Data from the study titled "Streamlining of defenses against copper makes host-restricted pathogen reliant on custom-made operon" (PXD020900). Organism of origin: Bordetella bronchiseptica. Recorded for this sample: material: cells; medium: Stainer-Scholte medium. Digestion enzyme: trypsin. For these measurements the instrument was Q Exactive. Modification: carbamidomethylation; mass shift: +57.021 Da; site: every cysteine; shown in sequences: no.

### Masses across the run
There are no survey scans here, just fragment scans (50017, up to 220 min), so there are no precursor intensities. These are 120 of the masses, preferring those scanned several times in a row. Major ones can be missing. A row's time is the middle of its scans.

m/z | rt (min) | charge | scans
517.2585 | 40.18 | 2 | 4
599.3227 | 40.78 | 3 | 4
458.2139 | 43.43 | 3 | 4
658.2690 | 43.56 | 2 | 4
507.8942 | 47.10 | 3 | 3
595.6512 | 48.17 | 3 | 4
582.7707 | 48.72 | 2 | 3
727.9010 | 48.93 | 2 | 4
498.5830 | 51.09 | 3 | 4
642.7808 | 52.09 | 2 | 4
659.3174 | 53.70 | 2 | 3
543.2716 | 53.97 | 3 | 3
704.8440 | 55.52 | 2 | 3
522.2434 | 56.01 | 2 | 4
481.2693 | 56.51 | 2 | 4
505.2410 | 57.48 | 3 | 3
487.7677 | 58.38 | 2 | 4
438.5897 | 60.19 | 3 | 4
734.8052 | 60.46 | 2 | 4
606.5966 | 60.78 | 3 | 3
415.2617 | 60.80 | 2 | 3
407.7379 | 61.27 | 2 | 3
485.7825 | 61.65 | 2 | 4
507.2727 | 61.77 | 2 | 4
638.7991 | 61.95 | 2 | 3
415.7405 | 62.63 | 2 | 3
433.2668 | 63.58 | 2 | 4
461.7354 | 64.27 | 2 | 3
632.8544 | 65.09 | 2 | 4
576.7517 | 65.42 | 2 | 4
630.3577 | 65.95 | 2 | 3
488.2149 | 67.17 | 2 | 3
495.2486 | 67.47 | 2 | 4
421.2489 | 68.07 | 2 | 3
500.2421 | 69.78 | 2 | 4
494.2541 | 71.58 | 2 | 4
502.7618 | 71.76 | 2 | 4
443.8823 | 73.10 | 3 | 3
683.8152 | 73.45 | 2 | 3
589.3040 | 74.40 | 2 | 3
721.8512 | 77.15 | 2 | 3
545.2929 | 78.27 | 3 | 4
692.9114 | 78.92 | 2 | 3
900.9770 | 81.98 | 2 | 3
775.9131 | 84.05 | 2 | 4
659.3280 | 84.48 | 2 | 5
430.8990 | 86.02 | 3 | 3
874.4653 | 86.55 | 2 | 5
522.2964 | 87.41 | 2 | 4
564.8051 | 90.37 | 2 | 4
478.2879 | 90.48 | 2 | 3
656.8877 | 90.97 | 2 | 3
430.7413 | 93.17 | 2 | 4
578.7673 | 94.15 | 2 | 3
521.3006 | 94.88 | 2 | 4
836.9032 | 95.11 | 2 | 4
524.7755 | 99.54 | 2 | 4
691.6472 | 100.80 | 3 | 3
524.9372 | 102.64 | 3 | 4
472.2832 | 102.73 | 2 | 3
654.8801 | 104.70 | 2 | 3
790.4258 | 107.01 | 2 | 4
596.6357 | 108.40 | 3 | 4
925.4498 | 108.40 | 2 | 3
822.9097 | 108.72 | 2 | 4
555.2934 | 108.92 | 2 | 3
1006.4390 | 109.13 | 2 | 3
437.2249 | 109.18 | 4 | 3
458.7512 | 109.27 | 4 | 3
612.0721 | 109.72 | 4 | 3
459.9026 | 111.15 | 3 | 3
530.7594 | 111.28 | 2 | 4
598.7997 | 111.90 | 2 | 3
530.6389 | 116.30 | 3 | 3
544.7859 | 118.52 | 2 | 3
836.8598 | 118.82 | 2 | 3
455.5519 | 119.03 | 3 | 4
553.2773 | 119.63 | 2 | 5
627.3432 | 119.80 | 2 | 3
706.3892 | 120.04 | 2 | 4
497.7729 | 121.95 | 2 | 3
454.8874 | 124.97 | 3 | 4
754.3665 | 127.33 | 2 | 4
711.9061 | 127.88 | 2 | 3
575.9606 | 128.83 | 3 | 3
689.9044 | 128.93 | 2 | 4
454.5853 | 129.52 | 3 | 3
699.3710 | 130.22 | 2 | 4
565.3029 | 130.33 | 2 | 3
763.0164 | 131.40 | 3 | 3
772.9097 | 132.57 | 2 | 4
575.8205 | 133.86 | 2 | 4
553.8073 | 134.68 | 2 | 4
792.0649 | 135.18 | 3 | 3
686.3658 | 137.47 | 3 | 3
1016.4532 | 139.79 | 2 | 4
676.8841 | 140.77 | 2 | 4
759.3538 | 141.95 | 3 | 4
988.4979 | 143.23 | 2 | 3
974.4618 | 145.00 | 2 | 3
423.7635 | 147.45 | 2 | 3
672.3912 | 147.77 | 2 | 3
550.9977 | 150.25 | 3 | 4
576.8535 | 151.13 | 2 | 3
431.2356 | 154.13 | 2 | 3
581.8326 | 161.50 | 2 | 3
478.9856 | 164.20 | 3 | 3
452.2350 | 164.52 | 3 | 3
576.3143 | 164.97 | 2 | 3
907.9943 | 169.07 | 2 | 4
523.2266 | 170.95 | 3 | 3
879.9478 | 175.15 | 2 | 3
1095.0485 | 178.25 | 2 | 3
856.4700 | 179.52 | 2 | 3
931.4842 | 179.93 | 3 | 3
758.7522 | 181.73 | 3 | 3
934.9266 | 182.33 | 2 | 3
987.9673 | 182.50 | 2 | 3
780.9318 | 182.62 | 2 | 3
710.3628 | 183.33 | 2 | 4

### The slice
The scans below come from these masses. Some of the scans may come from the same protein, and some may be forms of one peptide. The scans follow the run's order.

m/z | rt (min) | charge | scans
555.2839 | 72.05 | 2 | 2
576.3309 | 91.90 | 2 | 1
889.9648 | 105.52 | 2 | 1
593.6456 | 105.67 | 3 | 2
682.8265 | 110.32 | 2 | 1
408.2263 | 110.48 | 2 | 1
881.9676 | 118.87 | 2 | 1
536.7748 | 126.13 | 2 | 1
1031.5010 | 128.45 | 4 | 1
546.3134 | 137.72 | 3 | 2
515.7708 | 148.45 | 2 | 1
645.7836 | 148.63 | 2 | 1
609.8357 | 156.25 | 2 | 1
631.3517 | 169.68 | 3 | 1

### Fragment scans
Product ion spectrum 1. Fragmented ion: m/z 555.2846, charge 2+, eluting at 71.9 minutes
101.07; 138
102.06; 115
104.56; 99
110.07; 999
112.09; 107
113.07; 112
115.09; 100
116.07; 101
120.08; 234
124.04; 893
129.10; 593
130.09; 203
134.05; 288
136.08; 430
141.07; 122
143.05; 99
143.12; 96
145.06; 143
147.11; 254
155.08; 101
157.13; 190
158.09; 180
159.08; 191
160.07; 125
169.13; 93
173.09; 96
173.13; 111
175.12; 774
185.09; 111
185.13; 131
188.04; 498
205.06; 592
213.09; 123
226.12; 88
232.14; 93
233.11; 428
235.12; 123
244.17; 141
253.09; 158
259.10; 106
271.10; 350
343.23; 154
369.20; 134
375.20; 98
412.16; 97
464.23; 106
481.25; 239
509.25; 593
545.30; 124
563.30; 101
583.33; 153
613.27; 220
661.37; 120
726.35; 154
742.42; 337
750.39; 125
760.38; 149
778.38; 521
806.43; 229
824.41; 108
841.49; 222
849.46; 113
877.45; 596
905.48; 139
Hits: unidentified

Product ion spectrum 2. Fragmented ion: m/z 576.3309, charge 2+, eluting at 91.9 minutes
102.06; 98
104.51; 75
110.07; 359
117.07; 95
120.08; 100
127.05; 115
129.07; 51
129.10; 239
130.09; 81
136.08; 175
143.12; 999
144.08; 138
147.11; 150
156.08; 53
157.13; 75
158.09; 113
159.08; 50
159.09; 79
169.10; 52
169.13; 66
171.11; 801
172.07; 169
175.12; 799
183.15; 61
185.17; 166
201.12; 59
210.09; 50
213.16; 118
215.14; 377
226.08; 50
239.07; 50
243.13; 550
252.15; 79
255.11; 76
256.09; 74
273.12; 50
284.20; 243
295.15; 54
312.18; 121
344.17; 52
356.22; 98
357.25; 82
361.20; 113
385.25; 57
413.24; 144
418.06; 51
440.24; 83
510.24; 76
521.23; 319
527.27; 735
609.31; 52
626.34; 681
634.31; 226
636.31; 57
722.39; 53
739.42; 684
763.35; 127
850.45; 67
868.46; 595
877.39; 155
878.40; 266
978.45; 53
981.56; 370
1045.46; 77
Hits:
1. AVLELVSQHR	secure, 99%
From: S-formylglutathione hydrolase (BB4837, A0A0H3LY89)
Fragment matches:
- a2+, 143.12
- b2+, 171.11
- y1+, 175.12
- y4+, 527.27
- y6+, 739.42
- y5+, 626.34
- y7+, 868.46
- int(LE), 243.13
- int(LE-CO), 215.14
- y8+, 981.56
- Imm-H, 110.07
- b3+, 284.20
- int(VL-CO), 185.17
- b4+, 413.24
- y2+, 312.18
- int(VL), 213.16
- y1-NH3+, 158.09
- Imm-E, 102.06
- int(LEL), 356.22
- y3+, 440.24
- y4-NH3+, 510.24
- y7-H2O+, 850.45
- a4+, 385.25
- y2-NH3+, 295.15
- y6-NH3+, 722.39
- y5-NH3+, 609.31
Likely interfering peptide: NGTNELCWR, 2+, precursor 575.26. Ions: b2+ 172.07, b3+ 273.12, y2+ 361.20, y3+ 521.23, y4+ 634.31, y5+ 763.35, y7+ 978.45

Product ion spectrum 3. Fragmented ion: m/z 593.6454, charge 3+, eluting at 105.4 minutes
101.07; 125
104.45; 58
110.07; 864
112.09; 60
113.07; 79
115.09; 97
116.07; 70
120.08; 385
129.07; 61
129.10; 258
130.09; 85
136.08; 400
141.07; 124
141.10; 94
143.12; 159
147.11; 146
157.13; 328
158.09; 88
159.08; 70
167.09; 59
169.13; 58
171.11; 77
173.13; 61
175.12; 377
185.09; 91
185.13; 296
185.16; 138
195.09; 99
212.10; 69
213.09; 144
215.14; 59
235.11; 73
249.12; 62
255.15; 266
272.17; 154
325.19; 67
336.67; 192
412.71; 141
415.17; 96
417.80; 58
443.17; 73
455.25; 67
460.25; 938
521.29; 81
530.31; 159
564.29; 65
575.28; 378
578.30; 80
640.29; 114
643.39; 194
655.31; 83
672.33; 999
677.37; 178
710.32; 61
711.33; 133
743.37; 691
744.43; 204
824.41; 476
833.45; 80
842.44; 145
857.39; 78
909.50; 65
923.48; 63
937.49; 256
Hits:
1. LAAQHGVM(ox)LVAPDTSPR	secure, 99%
From: S-formylglutathione hydrolase (BB4837, A0A0H3LY89)
Fragment matches:
- y6+, 672.33
- y4+, 460.25
- Imm-H, 110.07
- y7+, 743.37
- b8+, 824.41
- y5+, 575.28
- y1+, 175.12
- a2+, 157.13
- b2+, 185.13
- y2-NH3+, 255.15
- b9+, 937.49
- y6++, 336.67
- b7+, 677.37
- int(VA-CO), 143.12
- y2+, 272.17
- y8+, 842.44
- int(PD), 213.09
- b8++, 412.71
- Imm-Q, 101.07
- int(HG), 195.09
- int(SP), 185.09
- y1-NH3+, 158.09
- y6-NH3+, 655.31
- b5+, 521.29
- b6+, 578.30
- int(VA), 171.11
- a9+, 909.50
- Imm-R-NH3, 112.09
- int(HG-CO), 167.09

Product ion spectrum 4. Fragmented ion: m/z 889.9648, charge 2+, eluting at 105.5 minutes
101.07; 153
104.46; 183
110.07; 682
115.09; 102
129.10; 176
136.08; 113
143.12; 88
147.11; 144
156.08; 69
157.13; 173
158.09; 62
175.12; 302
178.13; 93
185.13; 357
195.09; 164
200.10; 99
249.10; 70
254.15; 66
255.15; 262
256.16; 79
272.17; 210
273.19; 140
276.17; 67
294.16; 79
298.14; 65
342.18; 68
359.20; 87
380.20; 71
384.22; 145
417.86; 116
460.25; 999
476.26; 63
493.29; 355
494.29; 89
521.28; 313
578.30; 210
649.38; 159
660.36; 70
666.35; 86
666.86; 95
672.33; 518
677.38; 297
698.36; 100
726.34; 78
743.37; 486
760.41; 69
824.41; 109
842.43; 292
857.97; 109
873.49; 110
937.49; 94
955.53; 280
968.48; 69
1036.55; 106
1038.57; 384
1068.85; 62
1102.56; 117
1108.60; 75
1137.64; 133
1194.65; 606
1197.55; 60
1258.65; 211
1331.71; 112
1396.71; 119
The same neutral mass as scan 3, in a different charge state and at about the same time. Shared peaks include that scan's b8+, b9+, y1+, y2+, y4+, y6+, y7+ and y8+.
Hits:
1. LAAQHGVM(ox)LVAPDTSPR	secure, 99%
From: S-formylglutathione hydrolase (BB4837, A0A0H3LY89)
Fragment matches:
- y4+, 460.25
- Imm-H, 110.07
- y12-CH4SO+, 1194.65
- y6+, 672.33
- y7+, 743.37
- b2+, 185.13
- b5+, 521.28
- y1+, 175.12
- b7+, 677.38
- y8+, 842.43
- y9+, 955.53
- y2-NH3+, 255.15
- y12+, 1258.65
- b6+, 578.30
- y2+, 272.17
- a2+, 157.13
- int(HG), 195.09
- a7+, 649.38
- Imm-Q, 101.07
- b4+, 384.22
- y10+, 1102.56
- y13-CH4SO+, 1331.71
- b8+, 824.41
- parent-CH4SO++, 857.97
- b10+, 1036.55
- y13++, 698.36
- int(AQ), 200.10
- y13-CH4SO++ 13C, 666.86
- b9+, 937.49
- y3+, 359.20
- y13-CH4SO++, 666.35
- b3+, 256.16
- int(HGV), 294.16
- y7-NH3+, 726.34
- b8-CH4SO+, 760.41
- y3-NH3+, 342.18
- y1-NH3+, 158.09

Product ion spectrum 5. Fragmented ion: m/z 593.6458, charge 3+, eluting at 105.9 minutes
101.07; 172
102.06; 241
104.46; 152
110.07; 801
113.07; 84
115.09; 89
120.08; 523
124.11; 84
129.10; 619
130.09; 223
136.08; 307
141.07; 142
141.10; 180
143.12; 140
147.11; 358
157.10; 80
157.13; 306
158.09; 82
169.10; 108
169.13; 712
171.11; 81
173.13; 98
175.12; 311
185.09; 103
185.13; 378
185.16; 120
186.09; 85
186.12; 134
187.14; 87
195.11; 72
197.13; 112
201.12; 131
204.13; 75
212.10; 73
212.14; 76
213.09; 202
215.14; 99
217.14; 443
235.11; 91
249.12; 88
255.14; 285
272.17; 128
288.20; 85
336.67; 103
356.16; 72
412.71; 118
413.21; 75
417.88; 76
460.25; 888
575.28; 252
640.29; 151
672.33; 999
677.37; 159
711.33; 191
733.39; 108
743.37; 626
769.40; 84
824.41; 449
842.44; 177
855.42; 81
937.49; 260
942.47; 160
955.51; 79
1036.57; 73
Same neutral mass as scan 4, at another charge and at about the same time. Recurring here: that scan's b10+, y1+, y2+, y4+, y6+, y7+, y8+ and y9+.
Hits:
1. LAAQHGVM(ox)LVAPDTSPR	secure, 99%
From: S-formylglutathione hydrolase (BB4837, A0A0H3LY89)
Fragment matches:
- y6+, 672.33
- y4+, 460.25
- Imm-H, 110.07
- y7+, 743.37
- int(GV-CO), 129.10
- b8+, 824.41
- b2+, 185.13
- y1+, 175.12
- a2+, 157.13
- y2-NH3+, 255.14
- b9+, 937.49
- y5+, 575.28
- int(PD), 213.09
- int(AP-CO), 141.10
- y8+, 842.44
- Imm-Q, 101.07
- b7+, 677.37
- int(VA-CO), 143.12
- y2+, 272.17
- b8++, 412.71
- int(AP), 169.10
- int(SP), 185.09
- y6++, 336.67
- y1-NH3+, 158.09
- int(VA), 171.11
- int(GV), 157.10
- y9+, 955.51
- y8-NH3++, 413.21
- b10+, 1036.57

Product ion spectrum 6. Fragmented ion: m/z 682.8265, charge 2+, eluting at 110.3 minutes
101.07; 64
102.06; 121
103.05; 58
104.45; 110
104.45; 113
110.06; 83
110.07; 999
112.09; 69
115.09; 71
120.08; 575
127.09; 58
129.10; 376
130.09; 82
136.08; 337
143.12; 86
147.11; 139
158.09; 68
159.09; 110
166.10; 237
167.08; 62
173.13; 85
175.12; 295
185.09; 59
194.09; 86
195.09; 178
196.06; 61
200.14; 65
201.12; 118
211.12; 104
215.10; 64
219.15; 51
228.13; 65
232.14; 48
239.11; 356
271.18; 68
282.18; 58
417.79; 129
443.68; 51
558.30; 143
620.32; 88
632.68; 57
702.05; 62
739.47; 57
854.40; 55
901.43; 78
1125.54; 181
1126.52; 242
Hits: no reliable match

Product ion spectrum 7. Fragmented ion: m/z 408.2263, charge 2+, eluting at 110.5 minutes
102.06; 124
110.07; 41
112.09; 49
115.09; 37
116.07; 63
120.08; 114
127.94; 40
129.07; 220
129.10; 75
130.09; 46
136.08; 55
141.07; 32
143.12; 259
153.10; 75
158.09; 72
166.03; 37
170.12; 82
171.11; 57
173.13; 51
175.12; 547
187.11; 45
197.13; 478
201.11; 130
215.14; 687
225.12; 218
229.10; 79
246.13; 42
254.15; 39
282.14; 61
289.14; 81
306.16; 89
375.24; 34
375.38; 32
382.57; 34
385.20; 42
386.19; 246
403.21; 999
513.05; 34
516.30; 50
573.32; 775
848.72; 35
Hits:
1. EIGLPMR	probable, 95%
From: S-formylglutathione hydrolase (BB4837, A0A0H3LY89)
Fragment matches:
- y3+, 403.21
- y5+, 573.32
- a2+, 215.14
- y1+, 175.12
- int(IG-CO), 143.12
- y3-NH3+, 386.19
- b2-H2O+, 225.12
- int(PM-CO), 201.11
- a1+, 102.06
- y2+, 306.16
- y2-NH3+, 289.14
- int(PM), 229.10
- y1-NH3+, 158.09
- b3-H2O+, 282.14
- int(IG), 171.11
- y4+, 516.30
- Imm-R-NH3, 112.09
- y3-H2O+, 385.20

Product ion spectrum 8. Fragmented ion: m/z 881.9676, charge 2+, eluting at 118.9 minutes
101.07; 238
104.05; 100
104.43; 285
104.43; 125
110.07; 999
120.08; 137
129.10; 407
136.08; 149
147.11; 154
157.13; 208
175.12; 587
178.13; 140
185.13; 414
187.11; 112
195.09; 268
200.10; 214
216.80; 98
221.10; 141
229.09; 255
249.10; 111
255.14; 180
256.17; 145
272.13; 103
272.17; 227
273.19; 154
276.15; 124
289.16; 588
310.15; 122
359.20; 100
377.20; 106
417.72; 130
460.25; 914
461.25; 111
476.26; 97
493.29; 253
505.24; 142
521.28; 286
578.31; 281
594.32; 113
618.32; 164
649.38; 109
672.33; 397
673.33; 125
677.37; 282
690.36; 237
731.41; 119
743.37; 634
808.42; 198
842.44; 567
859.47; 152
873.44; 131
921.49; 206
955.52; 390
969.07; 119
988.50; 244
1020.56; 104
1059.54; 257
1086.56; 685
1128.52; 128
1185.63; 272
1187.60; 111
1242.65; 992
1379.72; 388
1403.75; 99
Against scan 3, this peptide measures about 15.99 Da lighter. Shared peaks include that scan's b6+, b7+, y1+, y2+, y4+, y6+, y7+ and y8+. Moved by the same mass: that scan's b8+ to 808.42, b9+ to 921.49.
Hits:
1. LAAQHGVMLVAPDTSPR	secure, 99%
From: S-formylglutathione hydrolase (BB4837, A0A0H3LY89)
Fragment matches:
- Imm-H, 110.07
- y12+, 1242.65
- y4+, 460.25
- y10+, 1086.56
- y7+, 743.37
- y1+, 175.12
- y8+, 842.44
- b2+, 185.13
- y6+, 672.33
- y9+, 955.52
- y13+, 1379.72
- b5+, 521.28
- b7+, 677.37
- b6+, 578.31
- y11+, 1185.63
- int(HG), 195.09
- a5+, 493.29
- Imm-Q, 101.07
- y13++, 690.36
- y2+, 272.17
- int(AQ), 200.10
- a2+, 157.13
- b9+, 921.49
- b8+, 808.42
- y2-NH3+, 255.14
- b3+, 256.17
- parent-NH3++, 873.44
- b9++, 461.25
- a7+, 649.38
- b10+, 1020.56
- Imm-M, 104.05
- y3+, 359.20

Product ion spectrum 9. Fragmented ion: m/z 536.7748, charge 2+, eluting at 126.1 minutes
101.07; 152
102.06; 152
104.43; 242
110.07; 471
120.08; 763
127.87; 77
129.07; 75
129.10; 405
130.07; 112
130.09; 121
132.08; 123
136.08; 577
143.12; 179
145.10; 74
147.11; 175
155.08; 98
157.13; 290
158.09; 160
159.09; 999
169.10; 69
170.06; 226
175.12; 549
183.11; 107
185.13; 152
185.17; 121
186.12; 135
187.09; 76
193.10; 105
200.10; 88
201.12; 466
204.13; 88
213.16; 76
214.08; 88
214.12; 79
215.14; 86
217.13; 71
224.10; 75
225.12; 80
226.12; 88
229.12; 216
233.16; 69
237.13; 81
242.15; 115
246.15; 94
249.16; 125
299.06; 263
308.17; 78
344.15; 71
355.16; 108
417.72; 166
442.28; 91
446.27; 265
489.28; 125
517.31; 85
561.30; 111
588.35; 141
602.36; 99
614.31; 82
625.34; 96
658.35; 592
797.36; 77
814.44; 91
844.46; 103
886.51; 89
Hits:
1. EVWPDVTAR	secure, 99%
From: Trk system potassium uptake protein TrkA (L490_5119, A0ABR4RFH6)
Fragment matches:
- Imm-W, 159.09
- y6+, 658.35
- y1+, 175.12
- a2+, 201.12
- y4+, 446.27
- b2+, 229.12
- y1-NH3+, 158.09
- a1+, 102.06
- y5+, 561.30
- y2+, 246.15
Likely interfering peptide: LAGAGLASLAAR, 2+, precursor 535.82. Ions: b2+ 185.13, b3+ 242.15, y5+ 517.31, y6+ 588.35, y10+ 886.51

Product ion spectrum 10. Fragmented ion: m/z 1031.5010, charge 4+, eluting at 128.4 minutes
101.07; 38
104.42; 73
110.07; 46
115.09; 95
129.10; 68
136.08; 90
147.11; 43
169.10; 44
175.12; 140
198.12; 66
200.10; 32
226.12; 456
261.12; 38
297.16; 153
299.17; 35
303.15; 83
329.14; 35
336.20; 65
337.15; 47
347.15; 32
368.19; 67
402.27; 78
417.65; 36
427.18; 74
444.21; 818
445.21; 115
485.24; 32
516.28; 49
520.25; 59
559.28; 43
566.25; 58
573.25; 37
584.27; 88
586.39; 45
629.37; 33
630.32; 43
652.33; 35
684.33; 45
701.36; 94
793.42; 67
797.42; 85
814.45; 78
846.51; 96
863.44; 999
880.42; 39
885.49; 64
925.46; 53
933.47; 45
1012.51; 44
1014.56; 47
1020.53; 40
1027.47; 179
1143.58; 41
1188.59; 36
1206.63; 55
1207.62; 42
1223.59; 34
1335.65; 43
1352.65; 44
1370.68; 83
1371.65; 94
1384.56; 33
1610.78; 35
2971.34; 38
Hits: no confident match

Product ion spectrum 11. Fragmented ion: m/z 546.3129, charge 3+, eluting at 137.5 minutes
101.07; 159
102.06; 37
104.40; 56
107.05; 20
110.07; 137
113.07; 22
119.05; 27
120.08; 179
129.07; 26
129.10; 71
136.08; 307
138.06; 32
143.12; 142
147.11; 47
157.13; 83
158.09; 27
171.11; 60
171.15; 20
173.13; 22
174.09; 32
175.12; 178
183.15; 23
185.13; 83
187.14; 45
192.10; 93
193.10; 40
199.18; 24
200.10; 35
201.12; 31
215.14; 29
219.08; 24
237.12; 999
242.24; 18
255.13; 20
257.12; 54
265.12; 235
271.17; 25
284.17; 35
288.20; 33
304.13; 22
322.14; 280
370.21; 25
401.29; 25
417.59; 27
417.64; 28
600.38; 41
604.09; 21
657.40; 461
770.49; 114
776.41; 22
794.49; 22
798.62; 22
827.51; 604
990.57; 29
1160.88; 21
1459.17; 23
Hits: no reliable match

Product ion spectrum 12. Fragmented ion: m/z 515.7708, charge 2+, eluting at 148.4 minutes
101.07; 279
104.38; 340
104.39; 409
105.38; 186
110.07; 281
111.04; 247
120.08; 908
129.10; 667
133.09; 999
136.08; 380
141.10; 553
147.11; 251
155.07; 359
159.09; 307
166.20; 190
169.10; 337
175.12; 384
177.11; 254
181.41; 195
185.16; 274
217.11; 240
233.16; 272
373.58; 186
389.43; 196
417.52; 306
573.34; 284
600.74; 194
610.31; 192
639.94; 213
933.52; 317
Hits: unassigned

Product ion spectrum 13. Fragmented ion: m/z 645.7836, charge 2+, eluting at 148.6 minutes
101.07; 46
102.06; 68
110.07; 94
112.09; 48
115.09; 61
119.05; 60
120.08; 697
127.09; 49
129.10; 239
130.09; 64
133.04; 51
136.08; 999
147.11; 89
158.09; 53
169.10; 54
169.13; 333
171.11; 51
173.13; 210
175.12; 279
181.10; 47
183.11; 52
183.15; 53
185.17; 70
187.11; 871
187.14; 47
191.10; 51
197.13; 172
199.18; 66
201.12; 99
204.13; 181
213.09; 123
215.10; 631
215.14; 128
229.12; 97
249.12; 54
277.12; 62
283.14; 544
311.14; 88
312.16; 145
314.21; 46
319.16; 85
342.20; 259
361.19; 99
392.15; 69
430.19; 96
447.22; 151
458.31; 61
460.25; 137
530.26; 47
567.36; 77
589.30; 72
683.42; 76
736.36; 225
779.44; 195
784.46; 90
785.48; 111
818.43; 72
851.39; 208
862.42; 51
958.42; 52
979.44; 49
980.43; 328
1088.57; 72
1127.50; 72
Hits:
1. YFEDFEVGER	secure, 99%
From: MaoC-like protein (L490_4594, A0ABR4RKK7)
Fragment matches:
- Imm-Y, 136.08
- Imm-F, 120.08
- a2+, 283.14
- y8+, 980.43
- y1+, 175.12
- y6+, 736.36
- y7+, 851.39
- y4+, 460.25
- y3+, 361.19
- b2+, 311.14
- y9+, 1127.50
- y5+, 589.30
- int(FED), 392.15
- Imm-E, 102.06
- y1-NH3+, 158.09
- Imm-R-NH3, 112.09

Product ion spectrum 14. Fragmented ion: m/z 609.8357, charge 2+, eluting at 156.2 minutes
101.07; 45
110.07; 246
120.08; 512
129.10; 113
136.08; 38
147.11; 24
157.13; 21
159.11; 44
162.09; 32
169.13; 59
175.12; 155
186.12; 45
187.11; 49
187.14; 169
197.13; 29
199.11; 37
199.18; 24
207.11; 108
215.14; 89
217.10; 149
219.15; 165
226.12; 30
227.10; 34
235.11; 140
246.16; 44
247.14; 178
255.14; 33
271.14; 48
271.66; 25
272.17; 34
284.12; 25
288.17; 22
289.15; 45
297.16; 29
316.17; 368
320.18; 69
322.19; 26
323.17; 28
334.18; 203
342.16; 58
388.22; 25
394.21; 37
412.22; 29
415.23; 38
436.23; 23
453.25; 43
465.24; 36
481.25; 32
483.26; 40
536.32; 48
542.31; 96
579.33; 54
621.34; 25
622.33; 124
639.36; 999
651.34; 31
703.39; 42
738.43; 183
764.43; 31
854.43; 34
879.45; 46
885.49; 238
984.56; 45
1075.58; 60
Hits:
1. FSVFVPPQAAR	secure, 99%
From: S-formylglutathione hydrolase (BB4837, A0A0H3LY89)
Fragment matches:
- y6+, 639.36
- Imm-F, 120.08
- b3-H2O+, 316.17
- y8+, 885.49
- b3+, 334.18
- y7+, 738.43
- int(VF), 247.14
- int(VF-CO), 219.15
- y1+, 175.12
- b2-H2O+, 217.10
- b2+, 235.11
- y6-NH3+, 622.33
- a2+, 207.11
- y5+, 542.31
- y6++, 320.18
- int(VP-CO), 169.13
- int(SV), 187.11
- y9+, 984.56
- Imm-Q, 101.07
- int(SV-CO), 159.11
- y2+, 246.16
- a4+, 453.25
- int(PPQA), 394.21
- int(PPQAA), 465.24
- b4+, 481.25
- int(PQ), 226.12
- int(VP), 197.13
- int(PQA), 297.16
- int(PPQ), 323.17
- y5++, 271.66
Likely interfering peptide: FGHPEGKPVDLDTLFR, 3+, precursor 609.99. Ions: y2+ 322.19, b3+ 342.16, y4+ 536.32, y5+ 651.34, y6+ 764.43, y9+ 1075.58

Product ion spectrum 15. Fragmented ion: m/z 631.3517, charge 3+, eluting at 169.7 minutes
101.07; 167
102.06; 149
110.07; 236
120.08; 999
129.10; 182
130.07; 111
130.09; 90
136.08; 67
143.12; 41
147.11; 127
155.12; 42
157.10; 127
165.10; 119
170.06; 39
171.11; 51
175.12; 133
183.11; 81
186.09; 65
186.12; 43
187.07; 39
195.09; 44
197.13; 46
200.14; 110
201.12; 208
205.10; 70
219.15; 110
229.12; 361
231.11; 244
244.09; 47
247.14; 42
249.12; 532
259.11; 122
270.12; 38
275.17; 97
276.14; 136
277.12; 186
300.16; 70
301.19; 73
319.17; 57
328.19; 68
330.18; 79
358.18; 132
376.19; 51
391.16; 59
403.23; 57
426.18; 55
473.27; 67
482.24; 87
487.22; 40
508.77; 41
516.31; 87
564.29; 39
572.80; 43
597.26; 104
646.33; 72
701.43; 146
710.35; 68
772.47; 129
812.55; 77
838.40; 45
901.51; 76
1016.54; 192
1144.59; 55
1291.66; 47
Hits:
1. VGIFGHSMGGHGALVLALR	uncertain, 60%
2. other	uncertain, 40%
From: S-formylglutathione hydrolase (BB4837, A0A0H3LY89), if the peptide is right
Fragment matches:
- Imm-F, 120.08
- Imm-H, 110.07
- a2+, 129.10
- y1+, 175.12
- b2+, 157.10
- y8+, 812.55

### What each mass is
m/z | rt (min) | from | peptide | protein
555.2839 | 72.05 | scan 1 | not assigned | -
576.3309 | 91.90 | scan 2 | AVLELVSQHR | S-formylglutathione hydrolase (A0A0H3LY89)
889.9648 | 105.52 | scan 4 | LAAQHGVM(ox)LVAPDTSPR | S-formylglutathione hydrolase (A0A0H3LY89)
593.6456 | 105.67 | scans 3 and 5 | LAAQHGVM(ox)LVAPDTSPR | S-formylglutathione hydrolase (A0A0H3LY89)
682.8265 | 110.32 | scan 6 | not assigned | -
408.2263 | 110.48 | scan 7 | EIGLPMR | S-formylglutathione hydrolase (A0A0H3LY89)
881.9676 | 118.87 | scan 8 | LAAQHGVMLVAPDTSPR | S-formylglutathione hydrolase (A0A0H3LY89)
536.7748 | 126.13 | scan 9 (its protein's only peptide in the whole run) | EVWPDVTAR | Trk system potassium uptake protein TrkA (A0ABR4RFH6) (rests on one peptide)
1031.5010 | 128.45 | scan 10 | not assigned | -
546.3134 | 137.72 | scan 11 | not assigned | -
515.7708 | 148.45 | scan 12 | not assigned | -
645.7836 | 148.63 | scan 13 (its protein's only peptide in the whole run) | YFEDFEVGER | MaoC-like protein (A0ABR4RKK7) (rests on one peptide)
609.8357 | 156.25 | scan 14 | FSVFVPPQAAR | S-formylglutathione hydrolase (A0A0H3LY89)
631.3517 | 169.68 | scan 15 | VGIFGHSMGGHGALVLALR (uncertain) | S-formylglutathione hydrolase (A0A0H3LY89), if the peptide is right

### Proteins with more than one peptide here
- Scans 2, 3, 4, 5, 7, 8 and 14: 4 peptides of S-formylglutathione hydrolase (BB4837, A0A0H3LY89). These scans cover residues 2-11, 26-43 and 71-87 of its 282 residues. Scan 15 may belong here too.